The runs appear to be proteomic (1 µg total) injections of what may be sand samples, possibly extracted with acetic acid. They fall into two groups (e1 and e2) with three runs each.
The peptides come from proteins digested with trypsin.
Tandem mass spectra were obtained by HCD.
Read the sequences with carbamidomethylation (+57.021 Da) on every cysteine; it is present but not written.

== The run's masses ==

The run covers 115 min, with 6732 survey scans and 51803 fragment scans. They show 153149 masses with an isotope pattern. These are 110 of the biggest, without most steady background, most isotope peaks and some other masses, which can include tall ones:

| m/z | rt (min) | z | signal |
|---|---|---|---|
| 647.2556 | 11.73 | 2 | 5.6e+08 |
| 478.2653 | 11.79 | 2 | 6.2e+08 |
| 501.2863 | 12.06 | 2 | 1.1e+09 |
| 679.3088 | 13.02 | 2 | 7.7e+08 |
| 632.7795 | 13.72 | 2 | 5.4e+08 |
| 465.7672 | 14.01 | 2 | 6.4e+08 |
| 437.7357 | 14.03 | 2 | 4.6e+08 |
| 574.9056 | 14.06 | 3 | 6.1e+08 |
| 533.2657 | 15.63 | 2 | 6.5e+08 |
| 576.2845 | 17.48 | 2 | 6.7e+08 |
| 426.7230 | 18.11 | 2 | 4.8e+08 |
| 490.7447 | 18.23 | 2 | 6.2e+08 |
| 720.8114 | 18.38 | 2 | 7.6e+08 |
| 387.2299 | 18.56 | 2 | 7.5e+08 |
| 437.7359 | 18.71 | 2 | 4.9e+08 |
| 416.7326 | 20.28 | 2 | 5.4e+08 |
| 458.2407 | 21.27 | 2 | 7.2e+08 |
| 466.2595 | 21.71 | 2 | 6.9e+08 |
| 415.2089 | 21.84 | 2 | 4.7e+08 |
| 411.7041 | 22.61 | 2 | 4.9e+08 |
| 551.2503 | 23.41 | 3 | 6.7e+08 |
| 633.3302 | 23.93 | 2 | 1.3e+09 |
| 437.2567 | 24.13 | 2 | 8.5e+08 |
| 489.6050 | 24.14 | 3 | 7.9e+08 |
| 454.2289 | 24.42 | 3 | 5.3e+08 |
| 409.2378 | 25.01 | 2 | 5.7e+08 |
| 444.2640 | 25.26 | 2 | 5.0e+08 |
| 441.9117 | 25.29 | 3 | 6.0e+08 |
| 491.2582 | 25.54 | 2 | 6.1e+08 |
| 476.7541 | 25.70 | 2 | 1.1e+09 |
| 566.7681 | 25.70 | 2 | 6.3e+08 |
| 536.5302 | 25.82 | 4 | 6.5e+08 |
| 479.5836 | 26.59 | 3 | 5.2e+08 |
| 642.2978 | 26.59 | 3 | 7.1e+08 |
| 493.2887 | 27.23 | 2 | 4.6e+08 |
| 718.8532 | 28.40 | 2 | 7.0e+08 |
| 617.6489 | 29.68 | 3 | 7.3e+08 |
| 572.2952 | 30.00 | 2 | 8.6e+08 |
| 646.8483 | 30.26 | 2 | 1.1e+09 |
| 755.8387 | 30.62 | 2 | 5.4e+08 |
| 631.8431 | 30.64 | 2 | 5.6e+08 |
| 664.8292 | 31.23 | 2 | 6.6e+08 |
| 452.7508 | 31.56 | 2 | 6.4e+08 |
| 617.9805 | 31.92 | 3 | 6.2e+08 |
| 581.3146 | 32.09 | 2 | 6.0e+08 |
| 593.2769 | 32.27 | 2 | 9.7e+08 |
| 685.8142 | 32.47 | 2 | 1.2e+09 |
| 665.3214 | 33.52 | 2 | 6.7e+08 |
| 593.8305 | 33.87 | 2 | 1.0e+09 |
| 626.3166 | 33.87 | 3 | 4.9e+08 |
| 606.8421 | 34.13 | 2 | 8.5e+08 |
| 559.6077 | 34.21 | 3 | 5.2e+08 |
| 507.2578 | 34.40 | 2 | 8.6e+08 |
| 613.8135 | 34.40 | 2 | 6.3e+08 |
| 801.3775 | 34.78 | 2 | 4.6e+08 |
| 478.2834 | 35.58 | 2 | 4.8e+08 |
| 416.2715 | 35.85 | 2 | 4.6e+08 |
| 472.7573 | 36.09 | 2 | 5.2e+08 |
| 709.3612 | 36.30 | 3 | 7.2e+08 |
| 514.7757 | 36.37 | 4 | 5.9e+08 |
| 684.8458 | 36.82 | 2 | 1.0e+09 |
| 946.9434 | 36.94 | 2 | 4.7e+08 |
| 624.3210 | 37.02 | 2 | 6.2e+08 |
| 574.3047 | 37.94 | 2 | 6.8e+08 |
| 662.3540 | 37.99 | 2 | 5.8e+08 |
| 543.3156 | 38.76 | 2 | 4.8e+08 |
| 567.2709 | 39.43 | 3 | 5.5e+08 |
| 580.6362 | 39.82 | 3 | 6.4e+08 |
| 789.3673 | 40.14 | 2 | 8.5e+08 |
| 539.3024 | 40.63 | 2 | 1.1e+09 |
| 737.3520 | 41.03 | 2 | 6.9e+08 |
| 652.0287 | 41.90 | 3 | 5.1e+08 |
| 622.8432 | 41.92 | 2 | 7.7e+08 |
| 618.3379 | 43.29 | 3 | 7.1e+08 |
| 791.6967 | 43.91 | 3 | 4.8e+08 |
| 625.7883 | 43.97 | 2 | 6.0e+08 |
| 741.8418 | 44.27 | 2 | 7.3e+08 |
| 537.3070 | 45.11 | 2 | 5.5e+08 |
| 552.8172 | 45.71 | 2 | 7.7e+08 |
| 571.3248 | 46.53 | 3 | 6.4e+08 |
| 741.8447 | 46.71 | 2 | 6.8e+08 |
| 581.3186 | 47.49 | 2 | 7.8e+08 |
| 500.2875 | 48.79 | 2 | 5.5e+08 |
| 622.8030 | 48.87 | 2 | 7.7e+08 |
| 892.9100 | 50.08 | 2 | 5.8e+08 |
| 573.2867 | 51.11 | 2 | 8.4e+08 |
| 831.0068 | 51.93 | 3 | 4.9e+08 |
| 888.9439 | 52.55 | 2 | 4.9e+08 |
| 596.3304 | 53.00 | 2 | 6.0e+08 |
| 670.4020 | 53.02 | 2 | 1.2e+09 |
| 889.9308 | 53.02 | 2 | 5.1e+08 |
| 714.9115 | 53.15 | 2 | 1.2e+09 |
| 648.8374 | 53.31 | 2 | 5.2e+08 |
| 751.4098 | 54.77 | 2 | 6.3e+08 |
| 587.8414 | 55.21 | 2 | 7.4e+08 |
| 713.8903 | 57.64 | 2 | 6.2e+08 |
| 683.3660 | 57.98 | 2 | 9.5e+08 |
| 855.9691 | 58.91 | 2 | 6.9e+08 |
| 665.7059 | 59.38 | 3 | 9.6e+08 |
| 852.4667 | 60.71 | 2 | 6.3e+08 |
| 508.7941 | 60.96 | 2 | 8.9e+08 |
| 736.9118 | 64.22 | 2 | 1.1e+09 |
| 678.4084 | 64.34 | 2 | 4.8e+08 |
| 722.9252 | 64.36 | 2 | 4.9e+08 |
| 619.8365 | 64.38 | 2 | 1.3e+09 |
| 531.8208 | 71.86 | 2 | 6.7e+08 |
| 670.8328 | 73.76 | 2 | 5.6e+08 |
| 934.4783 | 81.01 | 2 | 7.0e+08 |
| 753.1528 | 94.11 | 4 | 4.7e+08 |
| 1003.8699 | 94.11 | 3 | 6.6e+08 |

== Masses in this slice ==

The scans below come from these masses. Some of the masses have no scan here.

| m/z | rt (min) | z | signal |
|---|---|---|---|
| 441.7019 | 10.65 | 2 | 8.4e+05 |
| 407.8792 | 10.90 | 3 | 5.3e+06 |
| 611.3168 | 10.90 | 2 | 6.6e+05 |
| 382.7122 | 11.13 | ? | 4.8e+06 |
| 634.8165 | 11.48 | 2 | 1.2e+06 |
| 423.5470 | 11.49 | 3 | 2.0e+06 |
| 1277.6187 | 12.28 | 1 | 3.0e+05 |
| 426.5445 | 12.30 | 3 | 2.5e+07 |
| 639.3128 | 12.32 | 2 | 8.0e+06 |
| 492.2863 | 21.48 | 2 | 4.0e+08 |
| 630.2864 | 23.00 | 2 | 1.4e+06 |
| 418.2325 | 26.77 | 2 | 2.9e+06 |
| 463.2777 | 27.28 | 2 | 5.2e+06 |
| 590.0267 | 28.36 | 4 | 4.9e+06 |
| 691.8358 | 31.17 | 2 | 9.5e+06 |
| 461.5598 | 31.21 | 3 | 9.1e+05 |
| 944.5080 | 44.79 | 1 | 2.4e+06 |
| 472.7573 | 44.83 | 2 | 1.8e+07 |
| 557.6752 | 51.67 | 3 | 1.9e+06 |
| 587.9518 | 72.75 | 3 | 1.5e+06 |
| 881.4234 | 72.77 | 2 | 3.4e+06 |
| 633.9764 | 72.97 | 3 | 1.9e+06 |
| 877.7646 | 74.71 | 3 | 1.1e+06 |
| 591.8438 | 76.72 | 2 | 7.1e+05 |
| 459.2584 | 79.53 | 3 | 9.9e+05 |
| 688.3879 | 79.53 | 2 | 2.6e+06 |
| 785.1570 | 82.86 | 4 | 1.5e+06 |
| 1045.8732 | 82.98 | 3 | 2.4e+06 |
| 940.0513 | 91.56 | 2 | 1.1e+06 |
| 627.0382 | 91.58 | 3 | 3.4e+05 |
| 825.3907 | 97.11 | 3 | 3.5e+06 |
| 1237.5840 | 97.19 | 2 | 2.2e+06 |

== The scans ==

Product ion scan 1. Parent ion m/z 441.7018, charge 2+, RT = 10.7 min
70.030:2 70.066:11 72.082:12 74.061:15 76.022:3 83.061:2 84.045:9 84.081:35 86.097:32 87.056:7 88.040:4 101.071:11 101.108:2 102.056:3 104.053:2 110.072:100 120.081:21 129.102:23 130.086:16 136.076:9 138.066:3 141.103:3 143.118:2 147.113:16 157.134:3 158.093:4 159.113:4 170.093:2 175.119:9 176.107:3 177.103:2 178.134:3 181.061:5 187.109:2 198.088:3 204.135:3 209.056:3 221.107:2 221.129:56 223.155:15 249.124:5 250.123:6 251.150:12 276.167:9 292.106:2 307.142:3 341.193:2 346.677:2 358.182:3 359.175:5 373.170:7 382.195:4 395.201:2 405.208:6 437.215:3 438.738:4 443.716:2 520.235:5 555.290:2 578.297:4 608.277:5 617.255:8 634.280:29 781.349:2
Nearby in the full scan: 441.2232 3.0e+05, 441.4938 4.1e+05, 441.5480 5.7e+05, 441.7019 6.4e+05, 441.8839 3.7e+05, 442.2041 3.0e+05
ID: TFNDETR
Confidence: 99%
Fragment annotation: 74.061 a1 | 84.045 imm. E-18 | 87.056 imm. N | 88.040 imm. D | 102.056 imm. E | 120.081 imm. F | 158.093 y1-17 | 175.119 y1 | 221.129 a2 | 249.124 b2 | 276.167 y2 | 405.208 y3 | 520.235 y4 | 617.255 y5-17 | 634.280 y5 | 781.349 y6

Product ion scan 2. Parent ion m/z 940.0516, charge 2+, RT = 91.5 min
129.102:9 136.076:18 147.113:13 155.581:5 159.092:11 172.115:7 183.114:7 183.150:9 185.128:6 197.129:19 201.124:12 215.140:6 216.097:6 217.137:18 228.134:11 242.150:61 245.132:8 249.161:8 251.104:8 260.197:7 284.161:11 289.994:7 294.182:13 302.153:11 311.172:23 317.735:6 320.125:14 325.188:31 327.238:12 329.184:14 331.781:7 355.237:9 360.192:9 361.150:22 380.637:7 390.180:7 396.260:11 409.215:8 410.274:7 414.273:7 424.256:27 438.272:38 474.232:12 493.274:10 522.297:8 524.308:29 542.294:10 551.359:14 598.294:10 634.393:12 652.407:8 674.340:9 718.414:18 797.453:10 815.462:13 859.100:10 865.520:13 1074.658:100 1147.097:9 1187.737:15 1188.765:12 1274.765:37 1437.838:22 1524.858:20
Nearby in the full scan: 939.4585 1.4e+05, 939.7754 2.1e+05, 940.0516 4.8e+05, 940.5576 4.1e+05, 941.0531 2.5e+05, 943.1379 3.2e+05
ID: AGLLSYSIPLNLITYLK
Confidence: 99%
Fragment annotation: 129.102 y1-18 | 136.076 imm. Y | 147.113 y1 | 242.150 b3 | 260.197 y2 | 325.188 int(PLN) | 327.238 a4 | 355.237 b4 | 424.256 b5-18 | 438.272 int(IPLN) | 524.308 y4 | 551.359 int(PLNLI) | 652.407 int(PLNLIT) | 1074.658 y9 | 1187.737 y10 | 1274.765 y11 | 1437.838 y12 | 1524.858 y13

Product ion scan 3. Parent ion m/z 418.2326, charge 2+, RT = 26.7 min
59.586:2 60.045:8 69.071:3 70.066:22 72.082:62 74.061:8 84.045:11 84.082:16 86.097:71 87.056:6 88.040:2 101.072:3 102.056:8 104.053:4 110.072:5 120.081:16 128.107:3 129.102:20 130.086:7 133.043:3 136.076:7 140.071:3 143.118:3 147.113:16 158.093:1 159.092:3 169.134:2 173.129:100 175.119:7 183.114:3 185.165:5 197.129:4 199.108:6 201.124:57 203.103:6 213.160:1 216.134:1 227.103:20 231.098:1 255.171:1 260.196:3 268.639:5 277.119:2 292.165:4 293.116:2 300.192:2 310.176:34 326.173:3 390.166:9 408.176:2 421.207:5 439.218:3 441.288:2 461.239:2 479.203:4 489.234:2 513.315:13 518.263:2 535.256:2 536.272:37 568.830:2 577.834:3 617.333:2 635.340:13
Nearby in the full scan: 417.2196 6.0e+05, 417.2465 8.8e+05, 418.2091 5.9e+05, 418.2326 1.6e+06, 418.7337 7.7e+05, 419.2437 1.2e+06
ID: SLVPEYK
Confidence: 99%
Fragment annotation: 60.045 a1 | 70.066 imm. P | 72.082 imm. V | 84.045 imm. E-18 | 84.082 imm. K-17 | 86.097 imm. L/I | 102.056 imm. E | 129.102 y1-18 | 130.086 y1-17 | 136.076 imm. Y | 147.113 y1 | 169.134 int(VP-28) | 173.129 a2 | 183.114 b2-18 | 185.165 int(LV-28) | 197.129 int(VP) | 199.108 int(PE-28) | 201.124 b2 | 213.160 int(LV) | 227.103 int(PE) | 268.639 y4^2 | 292.165 y2-18 | 293.116 int(EY) | 300.192 b3 | 310.176 y2 | 326.173 int(VPE) | 390.166 int(PEY) | 421.207 y3-18 | 439.218 y3 | 489.234 int(VPEY) | 518.263 y4-18 | 536.272 y4 | 617.333 y5-18 | 635.340 y5

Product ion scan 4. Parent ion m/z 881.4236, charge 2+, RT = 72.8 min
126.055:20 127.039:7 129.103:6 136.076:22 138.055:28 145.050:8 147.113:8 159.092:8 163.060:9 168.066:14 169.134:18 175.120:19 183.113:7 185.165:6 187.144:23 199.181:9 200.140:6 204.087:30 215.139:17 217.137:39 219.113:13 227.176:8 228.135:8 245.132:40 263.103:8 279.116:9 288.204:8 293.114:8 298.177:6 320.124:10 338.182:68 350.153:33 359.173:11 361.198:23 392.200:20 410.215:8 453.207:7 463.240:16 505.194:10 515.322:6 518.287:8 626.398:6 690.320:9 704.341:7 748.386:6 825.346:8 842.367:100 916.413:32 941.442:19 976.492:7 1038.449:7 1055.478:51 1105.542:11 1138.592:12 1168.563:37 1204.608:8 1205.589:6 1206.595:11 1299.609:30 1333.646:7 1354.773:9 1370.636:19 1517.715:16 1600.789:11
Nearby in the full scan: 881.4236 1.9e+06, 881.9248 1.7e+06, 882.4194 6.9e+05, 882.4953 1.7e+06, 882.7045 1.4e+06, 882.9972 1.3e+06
ID: IMFAMLNVPYEDYR
Confidence: 99%
Fragment annotation: 136.076 imm. Y | 175.120 y1 | 200.140 int(LN-28) | 217.137 a2 | 219.113 int(FA) | 228.135 int(LN) | 245.132 b2 | 279.116 int(MF) | 293.114 int(YE) | 338.182 y2 | 350.153 int(MFA) | 359.173 int(MLN) | 392.200 b3 | 453.207 y3 | 463.240 b4 | 505.194 int(PYED) | 825.346 y6-17 | 842.367 y6 | 941.442 y7 | 1038.449 y8-17 | 1055.478 y8 | 1168.563 y9 | 1299.609 y10 | 1370.636 y11 | 1517.715 y12

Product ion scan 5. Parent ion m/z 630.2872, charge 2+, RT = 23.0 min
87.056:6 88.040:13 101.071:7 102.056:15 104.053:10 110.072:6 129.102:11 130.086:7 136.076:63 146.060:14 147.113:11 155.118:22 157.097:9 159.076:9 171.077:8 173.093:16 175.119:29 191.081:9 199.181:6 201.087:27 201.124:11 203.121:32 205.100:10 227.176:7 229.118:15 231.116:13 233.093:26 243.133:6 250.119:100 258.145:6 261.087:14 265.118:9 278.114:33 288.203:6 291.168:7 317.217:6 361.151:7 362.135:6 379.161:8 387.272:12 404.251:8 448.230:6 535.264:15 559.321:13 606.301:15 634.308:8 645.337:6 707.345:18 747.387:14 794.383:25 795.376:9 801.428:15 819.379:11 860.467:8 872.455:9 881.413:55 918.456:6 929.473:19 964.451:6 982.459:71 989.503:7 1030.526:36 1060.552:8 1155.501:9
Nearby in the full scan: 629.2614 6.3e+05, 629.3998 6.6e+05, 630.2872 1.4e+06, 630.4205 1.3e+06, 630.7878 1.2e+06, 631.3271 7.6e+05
ID: NYTSSTASWSR
Confidence: 99%
Fragment annotation: 87.056 a1 | 136.076 imm. Y | 159.076 int(AS) | 173.093 int(TA) | 175.119 y1 | 250.119 a2 | 261.087 b2-17 | 265.118 int(YT) | 278.114 b2 | 361.151 b3-18 | 362.135 b3-17 | 379.161 b3 | 448.230 y3 | 535.264 y4 | 606.301 y5 | 707.345 y6 | 794.383 y7 | 881.413 y8 | 964.451 y9-18 | 982.459 y9

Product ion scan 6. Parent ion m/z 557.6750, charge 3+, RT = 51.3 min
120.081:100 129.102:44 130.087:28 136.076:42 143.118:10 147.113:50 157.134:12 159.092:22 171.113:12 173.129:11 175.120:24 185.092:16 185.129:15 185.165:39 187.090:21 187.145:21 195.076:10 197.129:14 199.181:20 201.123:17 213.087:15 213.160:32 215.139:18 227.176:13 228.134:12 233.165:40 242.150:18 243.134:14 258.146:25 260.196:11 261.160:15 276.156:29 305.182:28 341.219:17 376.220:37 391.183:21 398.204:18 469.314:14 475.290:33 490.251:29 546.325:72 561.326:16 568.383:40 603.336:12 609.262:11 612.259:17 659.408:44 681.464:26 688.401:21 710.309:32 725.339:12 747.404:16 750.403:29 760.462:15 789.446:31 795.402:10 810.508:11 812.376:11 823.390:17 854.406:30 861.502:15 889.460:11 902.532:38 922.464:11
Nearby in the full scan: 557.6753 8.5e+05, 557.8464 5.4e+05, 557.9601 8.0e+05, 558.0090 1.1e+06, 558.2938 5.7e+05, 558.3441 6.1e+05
ID: KVQLVIETTLAVAGTK
Confidence: 99%
Fragment annotation: 129.102 y1-18 | 130.087 y1-17 | 147.113 y1 | 228.134 int(VAG) | 242.150 int(AVA) | 305.182 y3 | 341.219 int(VQL) | 376.220 y4 | 469.314 b4 | 475.290 y5 | 546.325 y6 | 568.383 b5 | 659.408 y7 | 681.464 b6 | 760.462 y8 | 810.508 b7 | 861.502 y9

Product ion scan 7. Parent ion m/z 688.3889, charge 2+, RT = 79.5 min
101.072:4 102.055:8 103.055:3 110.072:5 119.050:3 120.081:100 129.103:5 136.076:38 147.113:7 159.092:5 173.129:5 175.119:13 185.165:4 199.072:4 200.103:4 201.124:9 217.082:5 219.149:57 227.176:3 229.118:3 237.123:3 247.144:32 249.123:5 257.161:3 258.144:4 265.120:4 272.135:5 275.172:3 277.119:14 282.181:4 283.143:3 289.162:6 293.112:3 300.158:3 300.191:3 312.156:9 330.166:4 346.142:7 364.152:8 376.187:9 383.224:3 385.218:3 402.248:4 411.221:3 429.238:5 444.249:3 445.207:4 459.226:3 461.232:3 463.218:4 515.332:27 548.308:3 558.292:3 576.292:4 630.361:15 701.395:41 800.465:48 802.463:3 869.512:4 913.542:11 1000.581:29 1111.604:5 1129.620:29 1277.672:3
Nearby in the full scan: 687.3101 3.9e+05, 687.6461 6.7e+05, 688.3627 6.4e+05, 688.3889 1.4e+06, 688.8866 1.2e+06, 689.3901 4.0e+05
ID: VFESLVADLLNR
Confidence: 90%
Fragment annotation: 102.055 imm. E | 120.081 imm. F | 173.129 int(SL-28) | 175.119 y1 | 199.072 int(ES-18) | 201.124 int(SL) | 217.082 int(ES) | 219.149 a2 | 227.176 int(LL) | 229.118 int(DL) | 247.144 b2 | 249.123 int(FE-28) | 272.135 y2-17 | 277.119 int(FE) | 282.181 int(SLV-18) | 289.162 y2 | 300.158 int(ADL) | 300.191 int(SLV) | 312.156 int(ESL-18) | 330.166 int(ESL) | 346.142 int(FES-18) | 364.152 int(FES) | 376.187 b3 | 385.218 y3-17 | 402.248 y3 | 429.238 int(ESLV) | 445.207 b4-18 | 463.218 b4 | 515.332 y4 | 558.292 b5-18 | 630.361 y5 | 701.395 y6 | 800.465 y7 | 913.542 y8 | 1000.581 y9 | 1111.604 y10-18 | 1129.620 y10

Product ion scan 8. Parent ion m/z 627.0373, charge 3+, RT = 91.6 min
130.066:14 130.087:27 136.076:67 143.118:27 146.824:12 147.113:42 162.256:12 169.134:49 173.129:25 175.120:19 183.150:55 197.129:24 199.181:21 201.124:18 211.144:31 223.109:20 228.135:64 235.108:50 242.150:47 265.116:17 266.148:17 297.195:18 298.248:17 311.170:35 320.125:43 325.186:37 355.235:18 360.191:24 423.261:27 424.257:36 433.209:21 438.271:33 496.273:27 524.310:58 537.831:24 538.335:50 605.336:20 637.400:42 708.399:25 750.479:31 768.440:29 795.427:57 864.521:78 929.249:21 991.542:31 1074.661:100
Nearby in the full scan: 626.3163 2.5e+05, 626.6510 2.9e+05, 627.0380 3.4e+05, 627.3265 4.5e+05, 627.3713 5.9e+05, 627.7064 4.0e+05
The same neutral mass as scan 2, in a different charge state and at about the same time. The peaks in common include scan 2's b3, b4, y1, y4 and y9.
ID: AGLLSYSIPLNLITYLK
Confidence: 99%
Fragment annotation: 130.087 y1-17 | 136.076 imm. Y | 147.113 y1 | 242.150 b3 | 325.186 int(PLN) | 355.235 b4 | 423.261 y3 | 424.257 b5-18 | 438.271 int(IPLN) | 524.310 y4 | 537.831 y9^2 | 605.336 b6 | 637.400 y5 | 750.479 y6 | 864.521 y7 | 1074.661 y9

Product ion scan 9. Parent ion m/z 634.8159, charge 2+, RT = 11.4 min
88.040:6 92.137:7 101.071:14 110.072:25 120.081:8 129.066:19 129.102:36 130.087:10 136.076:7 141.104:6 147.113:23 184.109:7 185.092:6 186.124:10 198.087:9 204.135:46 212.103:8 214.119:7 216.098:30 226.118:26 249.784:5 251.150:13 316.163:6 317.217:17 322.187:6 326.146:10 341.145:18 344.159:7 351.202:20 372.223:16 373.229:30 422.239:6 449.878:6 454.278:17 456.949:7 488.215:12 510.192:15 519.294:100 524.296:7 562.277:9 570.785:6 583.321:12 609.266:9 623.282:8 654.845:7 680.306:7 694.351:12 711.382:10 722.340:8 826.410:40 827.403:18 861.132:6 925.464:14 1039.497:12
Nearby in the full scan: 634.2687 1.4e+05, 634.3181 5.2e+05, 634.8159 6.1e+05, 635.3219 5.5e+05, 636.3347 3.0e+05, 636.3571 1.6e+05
ID: GATNVDQEHIGK
Confidence: 99%
Fragment annotation: 88.040 imm. D | 101.071 a2 | 110.072 imm. H | 129.066 b2 | 129.102 y1-18 | 130.087 y1-17 | 147.113 y1 | 186.124 y2-18 | 204.135 y2 | 212.103 b3-18 | 316.163 a4 | 317.217 y3 | 326.146 b4-18 | 344.159 b4 | 454.278 y4 | 510.192 int(DQEH) | 562.277 y10-17^2 | 570.785 y10^2 | 583.321 y5 | 694.351 y6-17 | 711.382 y6 | 826.410 y7 | 925.464 y8

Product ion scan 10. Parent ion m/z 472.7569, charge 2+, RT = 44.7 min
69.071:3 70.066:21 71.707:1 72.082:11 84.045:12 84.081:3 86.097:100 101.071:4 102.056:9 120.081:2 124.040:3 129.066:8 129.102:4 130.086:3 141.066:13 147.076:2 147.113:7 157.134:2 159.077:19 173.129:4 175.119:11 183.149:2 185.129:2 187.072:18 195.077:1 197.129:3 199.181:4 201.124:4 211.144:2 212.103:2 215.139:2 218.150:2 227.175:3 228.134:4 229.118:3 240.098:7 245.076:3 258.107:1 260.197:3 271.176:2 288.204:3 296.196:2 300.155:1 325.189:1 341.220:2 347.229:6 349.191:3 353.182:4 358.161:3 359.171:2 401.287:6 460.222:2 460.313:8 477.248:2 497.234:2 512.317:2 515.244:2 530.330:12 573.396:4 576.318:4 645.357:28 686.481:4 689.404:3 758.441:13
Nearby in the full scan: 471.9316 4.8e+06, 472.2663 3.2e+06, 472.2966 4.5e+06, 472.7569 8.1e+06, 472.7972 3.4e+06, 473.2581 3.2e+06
ID: GEIDELLR
Confidence: 99%
Fragment annotation: 84.045 imm. E-18 | 86.097 imm. L/I | 102.056 imm. E | 159.077 a2 | 175.119 y1 | 187.072 b2 | 199.181 int(LL-28) | 201.124 int(ID-28) | 227.175 int(LL) | 229.118 int(ID) | 245.076 int(DE) | 271.176 y2-17 | 288.204 y2 | 300.155 b3 | 358.161 int(EID) | 401.287 y3 | 512.317 y4-18 | 530.330 y4 | 645.357 y5 | 758.441 y6

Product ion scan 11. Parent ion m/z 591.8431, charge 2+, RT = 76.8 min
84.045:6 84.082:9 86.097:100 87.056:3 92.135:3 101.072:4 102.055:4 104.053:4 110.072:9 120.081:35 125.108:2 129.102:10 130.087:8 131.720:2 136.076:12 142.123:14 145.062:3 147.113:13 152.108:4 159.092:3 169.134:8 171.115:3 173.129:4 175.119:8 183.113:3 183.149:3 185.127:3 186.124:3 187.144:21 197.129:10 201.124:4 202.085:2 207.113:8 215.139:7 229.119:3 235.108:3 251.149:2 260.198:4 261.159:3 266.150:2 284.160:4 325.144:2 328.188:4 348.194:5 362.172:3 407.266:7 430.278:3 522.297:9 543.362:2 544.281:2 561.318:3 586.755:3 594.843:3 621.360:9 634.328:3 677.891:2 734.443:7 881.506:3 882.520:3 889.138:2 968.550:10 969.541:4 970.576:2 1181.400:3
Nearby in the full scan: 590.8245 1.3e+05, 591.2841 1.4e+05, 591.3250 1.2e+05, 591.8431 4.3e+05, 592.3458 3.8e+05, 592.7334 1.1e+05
ID: LTSFLVDFLK
Confidence: 99%
Fragment annotation: 84.082 imm. K-17 | 86.097 imm. L/I | 120.081 imm. F | 129.102 y1-18 | 130.087 y1-17 | 147.113 y1 | 187.144 a2 | 197.129 b2-18 | 207.113 int(SF-28) | 215.139 b2 | 235.108 int(SF) | 260.198 y2 | 261.159 int(FL) | 284.160 b3-18 | 328.188 int(LVD) | 348.194 int(SFL) | 362.172 int(VDF) | 407.266 y3 | 522.297 y4 | 621.360 y5 | 734.443 y6 | 881.506 y7 | 968.550 y8

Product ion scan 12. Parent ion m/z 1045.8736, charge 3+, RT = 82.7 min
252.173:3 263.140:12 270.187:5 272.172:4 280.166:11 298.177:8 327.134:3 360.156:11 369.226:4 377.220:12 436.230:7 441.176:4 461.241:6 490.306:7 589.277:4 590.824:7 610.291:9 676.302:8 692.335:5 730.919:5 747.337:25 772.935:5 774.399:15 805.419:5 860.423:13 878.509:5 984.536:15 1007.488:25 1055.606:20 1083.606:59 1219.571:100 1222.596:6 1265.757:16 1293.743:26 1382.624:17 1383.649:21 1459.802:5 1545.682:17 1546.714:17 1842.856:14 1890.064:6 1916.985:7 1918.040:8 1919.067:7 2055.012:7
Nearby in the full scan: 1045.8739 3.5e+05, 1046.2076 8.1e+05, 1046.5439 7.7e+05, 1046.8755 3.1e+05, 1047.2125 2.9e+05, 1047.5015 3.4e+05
ID: LRPFMEPIVPLPSIYYPDFIASNQGDR
Confidence: 99%
Fragment annotation: 280.166 int(LPS-18) | 298.177 int(LPS) | 327.134 int(YY) | 360.156 int(PDF) | 436.230 b7^2 | 461.241 int(PSIY) | 589.277 y5 | 590.824 b10^2 | 610.291 y11^2 | 676.302 y6 | 747.337 y7 | 774.399 b6 | 860.423 y8 | 984.536 b8 | 1007.488 y9 | 1055.606 a9 | 1083.606 b9 | 1219.571 y11 | 1293.743 b11 | 1382.624 y12 | 1459.802 b13-18 | 1545.682 y13 | 1842.856 y16

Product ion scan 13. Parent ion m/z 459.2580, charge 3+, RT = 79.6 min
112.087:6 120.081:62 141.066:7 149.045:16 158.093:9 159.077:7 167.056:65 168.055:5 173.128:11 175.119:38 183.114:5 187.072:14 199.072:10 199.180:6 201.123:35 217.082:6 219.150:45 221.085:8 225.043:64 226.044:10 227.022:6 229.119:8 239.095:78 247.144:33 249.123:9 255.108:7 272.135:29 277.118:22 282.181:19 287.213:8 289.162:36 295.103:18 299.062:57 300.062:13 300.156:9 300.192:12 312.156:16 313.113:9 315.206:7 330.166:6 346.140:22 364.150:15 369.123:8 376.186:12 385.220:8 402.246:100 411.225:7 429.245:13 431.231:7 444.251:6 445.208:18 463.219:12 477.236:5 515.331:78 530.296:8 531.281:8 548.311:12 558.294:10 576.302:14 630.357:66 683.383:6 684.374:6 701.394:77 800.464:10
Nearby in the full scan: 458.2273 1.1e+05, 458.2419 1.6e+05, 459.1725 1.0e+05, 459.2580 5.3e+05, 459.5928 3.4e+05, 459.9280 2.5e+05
Same neutral mass as scan 7, at another charge and at about the same time. Recurring here: scan 7's b4, y1, y2, y3, y4, y5, y6 and y7.
ID: VFESLVADLLNR
Confidence: 99%
Fragment annotation: 112.087 imm. R-17 | 120.081 imm. F | 158.093 y1-17 | 159.077 int(AD-28) | 173.128 int(SL-28) | 175.119 y1 | 183.114 int(SL-18) | 187.072 int(AD) | 199.072 int(ES-18) | 201.123 int(SL) | 217.082 int(ES) | 219.150 a2 | 229.119 int(DL) | 247.144 b2 | 249.123 int(FE-28) | 272.135 y2-17 | 277.118 int(FE) | 282.181 int(SLV-18) | 289.162 y2 | 300.156 int(ADL) | 300.192 int(SLV) | 312.156 int(ESL-18) | 330.166 int(ESL) | 346.140 int(FES-18) | 364.150 int(FES) | 376.186 b3 | 385.220 y3-17 | 402.246 y3 | 445.208 b4-18 | 463.219 b4 | 477.236 int(FESL) | 515.331 y4 | 548.311 a5 | 558.294 b5-18 | 576.302 b5 | 630.357 y5 | 683.383 y6-18 | 684.374 y6-17 | 701.394 y6 | 800.464 y7

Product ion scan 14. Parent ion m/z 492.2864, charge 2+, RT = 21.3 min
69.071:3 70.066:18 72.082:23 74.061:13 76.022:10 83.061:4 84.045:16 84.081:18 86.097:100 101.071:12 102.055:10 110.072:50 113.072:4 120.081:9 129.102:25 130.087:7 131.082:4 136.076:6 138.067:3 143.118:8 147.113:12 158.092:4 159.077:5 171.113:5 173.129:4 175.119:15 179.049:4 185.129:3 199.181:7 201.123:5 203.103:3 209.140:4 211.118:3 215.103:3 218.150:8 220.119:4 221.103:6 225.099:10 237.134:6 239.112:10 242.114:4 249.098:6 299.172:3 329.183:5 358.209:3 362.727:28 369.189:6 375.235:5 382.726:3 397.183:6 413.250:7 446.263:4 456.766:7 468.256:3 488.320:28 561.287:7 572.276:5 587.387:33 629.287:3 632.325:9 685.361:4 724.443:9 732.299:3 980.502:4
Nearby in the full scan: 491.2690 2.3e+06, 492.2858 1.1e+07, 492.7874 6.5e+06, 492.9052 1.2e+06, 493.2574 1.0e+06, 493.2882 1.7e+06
ID: ASTHVLSLR
Confidence: 99%
Fragment annotation: 72.082 imm. V | 74.061 imm. T | 86.097 imm. L/I | 110.072 imm. H | 131.082 a2 | 158.092 y1-17 | 159.077 b2 | 173.129 int(LS-28) | 175.119 y1 | 201.123 int(LS) | 209.140 int(HV-28) | 211.118 int(TH-28) | 221.103 int(TH-18) | 237.134 int(HV) | 239.112 int(TH) | 242.114 b3-18 | 358.209 y3-17 | 362.727 y6^2 | 369.189 a4 | 375.235 y3 | 397.183 b4 | 413.250 y7^2 | 456.766 y8^2 | 488.320 y4 | 587.387 y5 | 724.443 y6

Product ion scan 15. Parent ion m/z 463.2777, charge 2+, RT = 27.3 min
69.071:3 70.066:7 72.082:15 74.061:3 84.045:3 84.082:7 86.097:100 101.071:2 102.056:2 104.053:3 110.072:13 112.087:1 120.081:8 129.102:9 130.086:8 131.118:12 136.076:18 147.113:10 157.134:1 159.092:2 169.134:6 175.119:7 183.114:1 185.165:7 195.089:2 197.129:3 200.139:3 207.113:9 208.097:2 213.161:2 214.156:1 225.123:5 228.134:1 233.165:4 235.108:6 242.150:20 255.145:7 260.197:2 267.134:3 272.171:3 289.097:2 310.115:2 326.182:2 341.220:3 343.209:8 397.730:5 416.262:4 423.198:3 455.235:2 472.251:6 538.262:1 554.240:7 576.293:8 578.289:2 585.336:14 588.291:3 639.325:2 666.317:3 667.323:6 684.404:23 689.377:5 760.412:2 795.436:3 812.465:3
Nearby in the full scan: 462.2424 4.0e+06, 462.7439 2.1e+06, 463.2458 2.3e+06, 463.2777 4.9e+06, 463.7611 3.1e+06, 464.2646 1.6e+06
ID: IQVLEAPR
Confidence: 99%
Fragment annotation: 70.066 imm. P | 72.082 imm. V | 84.045 imm. E-18 | 86.097 imm. L/I | 101.071 imm. Q | 102.056 imm. E | 112.087 imm. R-17 | 175.119 y1 | 185.165 int(VL-28) | 200.139 int(QV-28) | 213.161 int(VL) | 214.156 a2 | 225.123 b2-17 | 228.134 int(QV) | 242.150 b2 | 255.145 y2-17 | 272.171 y2 | 326.182 y3-17 | 341.220 b3 | 343.209 y3 | 397.730 y7-18^2 | 472.251 y4 | 585.336 y5 | 684.404 y6 | 795.436 y7-17 | 812.465 y7
Looks chimeric with: YAICGAIR [z=2] - 235.108 b2 | 416.262 y4 | 576.293 y5 | 689.377 y6 | 760.412 y7

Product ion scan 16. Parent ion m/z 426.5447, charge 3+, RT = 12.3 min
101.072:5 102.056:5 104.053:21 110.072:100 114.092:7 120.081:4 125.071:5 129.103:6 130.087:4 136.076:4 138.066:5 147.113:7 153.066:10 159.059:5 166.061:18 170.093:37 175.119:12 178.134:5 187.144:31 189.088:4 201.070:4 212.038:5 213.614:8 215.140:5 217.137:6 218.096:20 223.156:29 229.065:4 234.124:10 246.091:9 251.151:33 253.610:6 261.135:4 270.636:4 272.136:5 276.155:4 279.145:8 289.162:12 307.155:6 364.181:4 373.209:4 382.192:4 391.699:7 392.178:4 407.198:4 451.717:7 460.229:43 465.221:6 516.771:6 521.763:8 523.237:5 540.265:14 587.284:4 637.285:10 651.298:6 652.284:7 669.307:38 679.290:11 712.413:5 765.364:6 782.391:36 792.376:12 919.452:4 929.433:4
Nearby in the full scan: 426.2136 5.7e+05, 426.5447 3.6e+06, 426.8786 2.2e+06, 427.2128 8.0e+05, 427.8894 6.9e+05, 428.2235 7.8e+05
ID: NMIHIENHNR
Confidence: 99%
Fragment annotation: 102.056 imm. E | 104.053 imm. M | 110.072 imm. H | 175.119 y1 | 213.614 y3^2 | 218.096 a2 | 223.156 int(IH-28) | 229.065 b2-17 | 246.091 b2 | 251.151 int(IH) | 270.636 y4^2 | 272.136 y2-17 | 289.162 y2 | 307.155 y7^3 | 382.192 int(MIH) | 391.699 y6^2 | 451.717 y7-17^2 | 460.229 y7^2 | 516.771 y8^2 | 523.237 y4-17 | 540.265 y4 | 651.298 y5-18 | 652.284 y5-17 | 669.307 y5 | 765.364 y6-17 | 782.391 y6 | 919.452 y7

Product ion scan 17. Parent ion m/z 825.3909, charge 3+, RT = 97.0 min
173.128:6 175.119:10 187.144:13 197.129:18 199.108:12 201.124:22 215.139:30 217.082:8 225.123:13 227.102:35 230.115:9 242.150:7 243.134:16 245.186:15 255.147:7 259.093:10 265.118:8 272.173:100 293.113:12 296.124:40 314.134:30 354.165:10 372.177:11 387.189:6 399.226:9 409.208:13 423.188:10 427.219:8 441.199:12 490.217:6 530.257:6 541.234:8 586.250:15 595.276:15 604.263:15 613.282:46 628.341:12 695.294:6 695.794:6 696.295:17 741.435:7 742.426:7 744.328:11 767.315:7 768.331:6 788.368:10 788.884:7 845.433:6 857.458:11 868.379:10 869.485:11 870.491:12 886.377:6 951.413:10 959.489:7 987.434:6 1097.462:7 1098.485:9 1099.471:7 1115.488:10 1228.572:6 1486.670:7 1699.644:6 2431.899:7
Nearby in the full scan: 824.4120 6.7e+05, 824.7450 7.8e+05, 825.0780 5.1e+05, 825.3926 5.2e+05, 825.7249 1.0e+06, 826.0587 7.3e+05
ID: EIESYYTTQIEEMPESIADLI
Confidence: 90%
Fragment annotation: 215.139 a2 | 225.123 b2-18 | 243.134 b2 | 245.186 y2 | 296.124 int(PES-18) | 314.134 int(PES) | 354.165 b3-18 | 372.177 b3 | 387.189 int(SIAD) | 427.219 int(PESI) | 441.199 b4-18 | 604.263 b5-18 | 613.282 int(PESIAD) | 767.315 b6-18 | 857.458 y8 | 868.379 b7-18 | 886.377 b7 | 987.434 b8 | 1115.488 b9 | 1228.572 b10 | 1486.670 b12

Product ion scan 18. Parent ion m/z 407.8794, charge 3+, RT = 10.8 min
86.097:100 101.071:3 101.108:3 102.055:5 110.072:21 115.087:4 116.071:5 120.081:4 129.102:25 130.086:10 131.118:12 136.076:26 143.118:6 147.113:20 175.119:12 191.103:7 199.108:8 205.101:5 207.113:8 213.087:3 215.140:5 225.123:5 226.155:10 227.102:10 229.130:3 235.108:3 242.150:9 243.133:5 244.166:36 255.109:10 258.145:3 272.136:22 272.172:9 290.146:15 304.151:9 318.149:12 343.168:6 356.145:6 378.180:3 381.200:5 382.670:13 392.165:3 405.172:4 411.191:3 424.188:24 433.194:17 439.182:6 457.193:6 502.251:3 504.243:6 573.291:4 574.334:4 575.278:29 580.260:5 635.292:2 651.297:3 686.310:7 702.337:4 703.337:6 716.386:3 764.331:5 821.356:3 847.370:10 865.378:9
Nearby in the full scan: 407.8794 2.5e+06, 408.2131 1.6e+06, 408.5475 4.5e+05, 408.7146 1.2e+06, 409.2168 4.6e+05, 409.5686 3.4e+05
ID: DRHPEETIPK
Confidence: 99%
Fragment annotation: 86.097 imm. L/I | 101.108 imm. K | 102.055 imm. E | 110.072 imm. H | 129.102 y1-18 | 130.086 y1-17 | 147.113 y1 | 199.108 int(PE-28) | 205.101 b3^2 | 215.140 int(TI) | 226.155 y2-18 | 227.102 int(PE) | 244.166 y2 | 255.109 b2-17 | 272.136 b2 | 318.149 b5^2 | 356.145 int(PEE) | 381.200 a3 | 382.670 b6^2 | 392.165 b3-17 | 424.188 b7-18^2 | 433.194 b7^2 | 457.193 int(PEET) | 635.292 b5 | 716.386 y6 | 764.331 b6 | 847.370 b7-18 | 865.378 b7
Looks chimeric with: LQAVDDR [z=2] - 175.119 y1 | 242.150 b2 | 290.146 y2 | 405.172 y3 | 504.243 y4 | 575.278 y5 | 703.337 y6

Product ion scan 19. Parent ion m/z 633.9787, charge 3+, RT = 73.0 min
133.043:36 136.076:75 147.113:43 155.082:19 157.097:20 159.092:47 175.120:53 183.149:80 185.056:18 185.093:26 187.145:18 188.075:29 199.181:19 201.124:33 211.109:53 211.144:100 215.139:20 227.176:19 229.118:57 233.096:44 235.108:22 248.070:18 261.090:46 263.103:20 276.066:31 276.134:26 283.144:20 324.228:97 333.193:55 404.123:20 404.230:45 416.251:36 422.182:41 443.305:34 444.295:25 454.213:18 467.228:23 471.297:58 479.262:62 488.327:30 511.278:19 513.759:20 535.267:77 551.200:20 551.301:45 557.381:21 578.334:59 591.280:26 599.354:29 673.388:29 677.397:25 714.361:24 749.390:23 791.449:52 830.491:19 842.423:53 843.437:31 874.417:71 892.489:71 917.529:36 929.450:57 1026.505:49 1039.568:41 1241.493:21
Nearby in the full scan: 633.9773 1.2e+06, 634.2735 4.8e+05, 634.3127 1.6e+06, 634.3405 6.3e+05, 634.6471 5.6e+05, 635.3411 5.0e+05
ID: PLLFQCDPSGAYFAWK
Confidence: 99%
Fragment annotation: 133.043 imm. C(cam) | 136.076 imm. Y | 147.113 y1 | 159.092 imm. W | 183.149 a2 | 211.144 b2 | 324.228 b3 | 333.193 y2 | 404.123 int(QCD) | 404.230 y3 | 443.305 a4 | 471.297 b4 | 513.759 y9^2 | 551.301 y4 | 599.354 b5 | 714.361 y5 | 842.423 y7 | 874.417 b7 | 929.450 y8 | 1026.505 y9

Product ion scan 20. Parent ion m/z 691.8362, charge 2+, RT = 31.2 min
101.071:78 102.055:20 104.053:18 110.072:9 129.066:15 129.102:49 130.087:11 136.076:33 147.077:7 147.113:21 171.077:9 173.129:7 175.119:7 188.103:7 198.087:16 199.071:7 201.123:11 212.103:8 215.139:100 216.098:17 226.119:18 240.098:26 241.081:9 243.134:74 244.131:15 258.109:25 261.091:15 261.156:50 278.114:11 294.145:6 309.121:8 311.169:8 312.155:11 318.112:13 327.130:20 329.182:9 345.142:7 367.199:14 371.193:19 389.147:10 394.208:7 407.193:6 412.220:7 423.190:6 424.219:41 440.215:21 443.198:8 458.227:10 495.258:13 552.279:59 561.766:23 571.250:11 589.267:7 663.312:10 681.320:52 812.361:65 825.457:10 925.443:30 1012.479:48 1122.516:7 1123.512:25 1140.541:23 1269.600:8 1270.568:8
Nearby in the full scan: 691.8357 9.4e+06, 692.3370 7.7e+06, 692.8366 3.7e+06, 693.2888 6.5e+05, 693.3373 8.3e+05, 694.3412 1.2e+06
ID: IEQSLMEGAYNK
Confidence: 99%
Fragment annotation: 101.071 imm. Q | 102.055 imm. E | 104.053 imm. M | 129.066 int(GA) | 129.102 y1-18 | 130.087 y1-17 | 136.076 imm. Y | 147.113 y1 | 173.129 int(SL-28) | 188.103 int(QS-28) | 198.087 int(QS-18) | 201.123 int(SL) | 215.139 a2 | 216.098 int(QS) | 240.098 int(EQ-18) | 243.134 b2 | 244.131 y2-17 | 258.109 int(EQ) | 261.091 int(ME) | 261.156 y2 | 278.114 int(YN) | 311.169 int(QSL-18) | 318.112 int(MEG) | 327.130 int(EQS-18) | 329.182 int(QSL) | 345.142 int(EQS) | 371.193 b3 | 389.147 int(MEGA) | 407.193 y3-17 | 424.219 y3 | 440.215 b4-18 | 458.227 b4 | 495.258 y4 | 552.279 y5 | 561.766 y10-18^2 | 663.312 y6-18 | 681.320 y6 | 812.361 y7 | 925.443 y8 | 1012.479 y9 | 1122.516 b10 | 1123.512 y10-17 | 1140.541 y10

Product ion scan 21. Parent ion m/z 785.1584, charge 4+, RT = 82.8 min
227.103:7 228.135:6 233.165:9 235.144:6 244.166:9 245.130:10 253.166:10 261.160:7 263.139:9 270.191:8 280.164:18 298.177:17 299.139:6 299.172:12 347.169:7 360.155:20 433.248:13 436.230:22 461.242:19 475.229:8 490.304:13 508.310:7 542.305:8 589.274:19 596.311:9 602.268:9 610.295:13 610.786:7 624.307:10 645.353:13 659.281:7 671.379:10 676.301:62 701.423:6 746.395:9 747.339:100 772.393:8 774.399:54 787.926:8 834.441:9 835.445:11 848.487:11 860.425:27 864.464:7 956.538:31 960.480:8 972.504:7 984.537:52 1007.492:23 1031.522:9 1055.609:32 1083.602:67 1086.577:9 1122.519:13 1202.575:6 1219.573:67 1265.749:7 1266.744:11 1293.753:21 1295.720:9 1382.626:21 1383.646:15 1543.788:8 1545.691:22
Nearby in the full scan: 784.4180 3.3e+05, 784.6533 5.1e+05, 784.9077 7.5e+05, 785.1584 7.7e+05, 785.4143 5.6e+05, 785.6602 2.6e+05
ID: LRPFMEPIVPLPSIYYPDFIASNQGDR via the M+2 peak
Confidence: 99%
Fragment annotation: 227.103 int(EP) | 233.165 int(FI-28) | 245.130 int(PF) | 253.166 b2-17 | 261.160 int(FI) | 270.191 b2 | 280.164 int(LPS-18) | 298.177 int(LPS) | 347.169 y3 | 360.155 int(PDF) | 436.230 b7^2 | 461.242 int(PSIY) | 475.229 y4 | 508.310 int(PLPSI) | 542.305 b9^2 | 589.274 y5 | 602.268 int(PFMEP) | 610.295 y11^2 | 624.307 int(PSIYY) | 645.353 b5 | 659.281 y6-17 | 671.379 int(PLPSIY) | 676.301 y6 | 747.339 y7 | 774.399 b6 | 860.425 y8 | 956.538 a8 | 984.537 b8 | 1007.492 y9 | 1055.609 a9 | 1083.602 b9 | 1122.519 y10 | 1219.573 y11 | 1265.749 a11 | 1266.744 a11 13C | 1293.753 b11 | 1382.626 y12 | 1545.691 y13

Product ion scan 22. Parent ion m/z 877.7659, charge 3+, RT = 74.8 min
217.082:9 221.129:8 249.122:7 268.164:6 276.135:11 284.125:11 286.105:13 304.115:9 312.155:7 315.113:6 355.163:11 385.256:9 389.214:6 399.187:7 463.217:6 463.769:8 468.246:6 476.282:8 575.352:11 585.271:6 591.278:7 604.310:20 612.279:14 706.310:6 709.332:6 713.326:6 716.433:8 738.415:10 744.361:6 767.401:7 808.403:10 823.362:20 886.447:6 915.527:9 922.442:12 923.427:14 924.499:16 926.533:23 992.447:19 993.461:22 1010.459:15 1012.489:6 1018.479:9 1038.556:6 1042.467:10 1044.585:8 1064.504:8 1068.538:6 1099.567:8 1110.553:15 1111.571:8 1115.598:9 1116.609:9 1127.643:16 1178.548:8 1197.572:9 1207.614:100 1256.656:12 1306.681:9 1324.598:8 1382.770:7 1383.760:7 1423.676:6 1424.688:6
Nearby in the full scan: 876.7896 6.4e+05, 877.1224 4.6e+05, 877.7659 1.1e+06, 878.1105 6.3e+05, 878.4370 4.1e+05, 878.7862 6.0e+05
ID: VPGCPTPVDSWQVPGEWYVSTLR via the M+1 peak
Confidence: 98%
Fragment annotation: 284.125 int(PGE) | 312.155 int(PVD) | 315.113 int(PGC) | 399.187 int(PVDS) | 476.282 y4 | 575.352 y5 | 585.271 int(PVDSW) | 604.310 y10^2 | 612.279 b6 | 709.332 b7 | 713.326 int(PVDSWQ) | 738.415 y6 | 808.403 b8 | 923.427 b9 | 924.499 y7 | 992.447 b10-18 | 1010.459 b10 | 1110.553 y9 | 1178.548 b11-18 | 1207.614 y10 | 1306.681 y11 | 1324.598 b12 | 1423.676 b13 | 1424.688 b13 13C

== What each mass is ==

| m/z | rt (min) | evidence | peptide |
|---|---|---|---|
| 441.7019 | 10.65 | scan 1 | TFNDETR |
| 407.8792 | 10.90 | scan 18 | DRHPEETIPK |
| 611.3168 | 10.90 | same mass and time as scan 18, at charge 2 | DRHPEETIPK |
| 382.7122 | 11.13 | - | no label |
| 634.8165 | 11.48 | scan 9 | GATNVDQEHIGK |
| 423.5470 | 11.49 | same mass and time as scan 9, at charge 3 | GATNVDQEHIGK |
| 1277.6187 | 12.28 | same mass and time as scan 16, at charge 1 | NMIHIENHNR |
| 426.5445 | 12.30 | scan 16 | NMIHIENHNR |
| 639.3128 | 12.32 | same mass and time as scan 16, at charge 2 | NMIHIENHNR |
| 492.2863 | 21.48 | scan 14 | ASTHVLSLR |
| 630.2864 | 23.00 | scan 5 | NYTSSTASWSR |
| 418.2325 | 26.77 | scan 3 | SLVPEYK |
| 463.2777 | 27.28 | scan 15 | IQVLEAPR |
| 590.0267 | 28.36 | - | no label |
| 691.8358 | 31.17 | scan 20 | IEQSLMEGAYNK |
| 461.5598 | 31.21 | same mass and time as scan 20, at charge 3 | IEQSLMEGAYNK |
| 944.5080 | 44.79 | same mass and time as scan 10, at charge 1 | GEIDELLR |
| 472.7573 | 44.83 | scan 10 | GEIDELLR |
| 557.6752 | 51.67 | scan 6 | KVQLVIETTLAVAGTK |
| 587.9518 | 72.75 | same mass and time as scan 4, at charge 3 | IMFAMLNVPYEDYR |
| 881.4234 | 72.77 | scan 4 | IMFAMLNVPYEDYR |
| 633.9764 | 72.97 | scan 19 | PLLFQCDPSGAYFAWK |
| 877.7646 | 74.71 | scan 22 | VPGCPTPVDSWQVPGEWYVSTLR via the M+1 peak |
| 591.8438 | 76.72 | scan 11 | LTSFLVDFLK |
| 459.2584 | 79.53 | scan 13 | VFESLVADLLNR |
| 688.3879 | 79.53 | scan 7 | VFESLVADLLNR |
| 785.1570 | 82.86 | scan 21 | LRPFMEPIVPLPSIYYPDFIASNQGDR via the M+2 peak |
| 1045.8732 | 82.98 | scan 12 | LRPFMEPIVPLPSIYYPDFIASNQGDR |
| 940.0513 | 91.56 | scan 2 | AGLLSYSIPLNLITYLK |
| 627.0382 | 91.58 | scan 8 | AGLLSYSIPLNLITYLK |
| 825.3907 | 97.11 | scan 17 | EIESYYTTQIEEMPESIADLI |
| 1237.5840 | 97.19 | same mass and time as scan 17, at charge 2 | EIESYYTTQIEEMPESIADLI |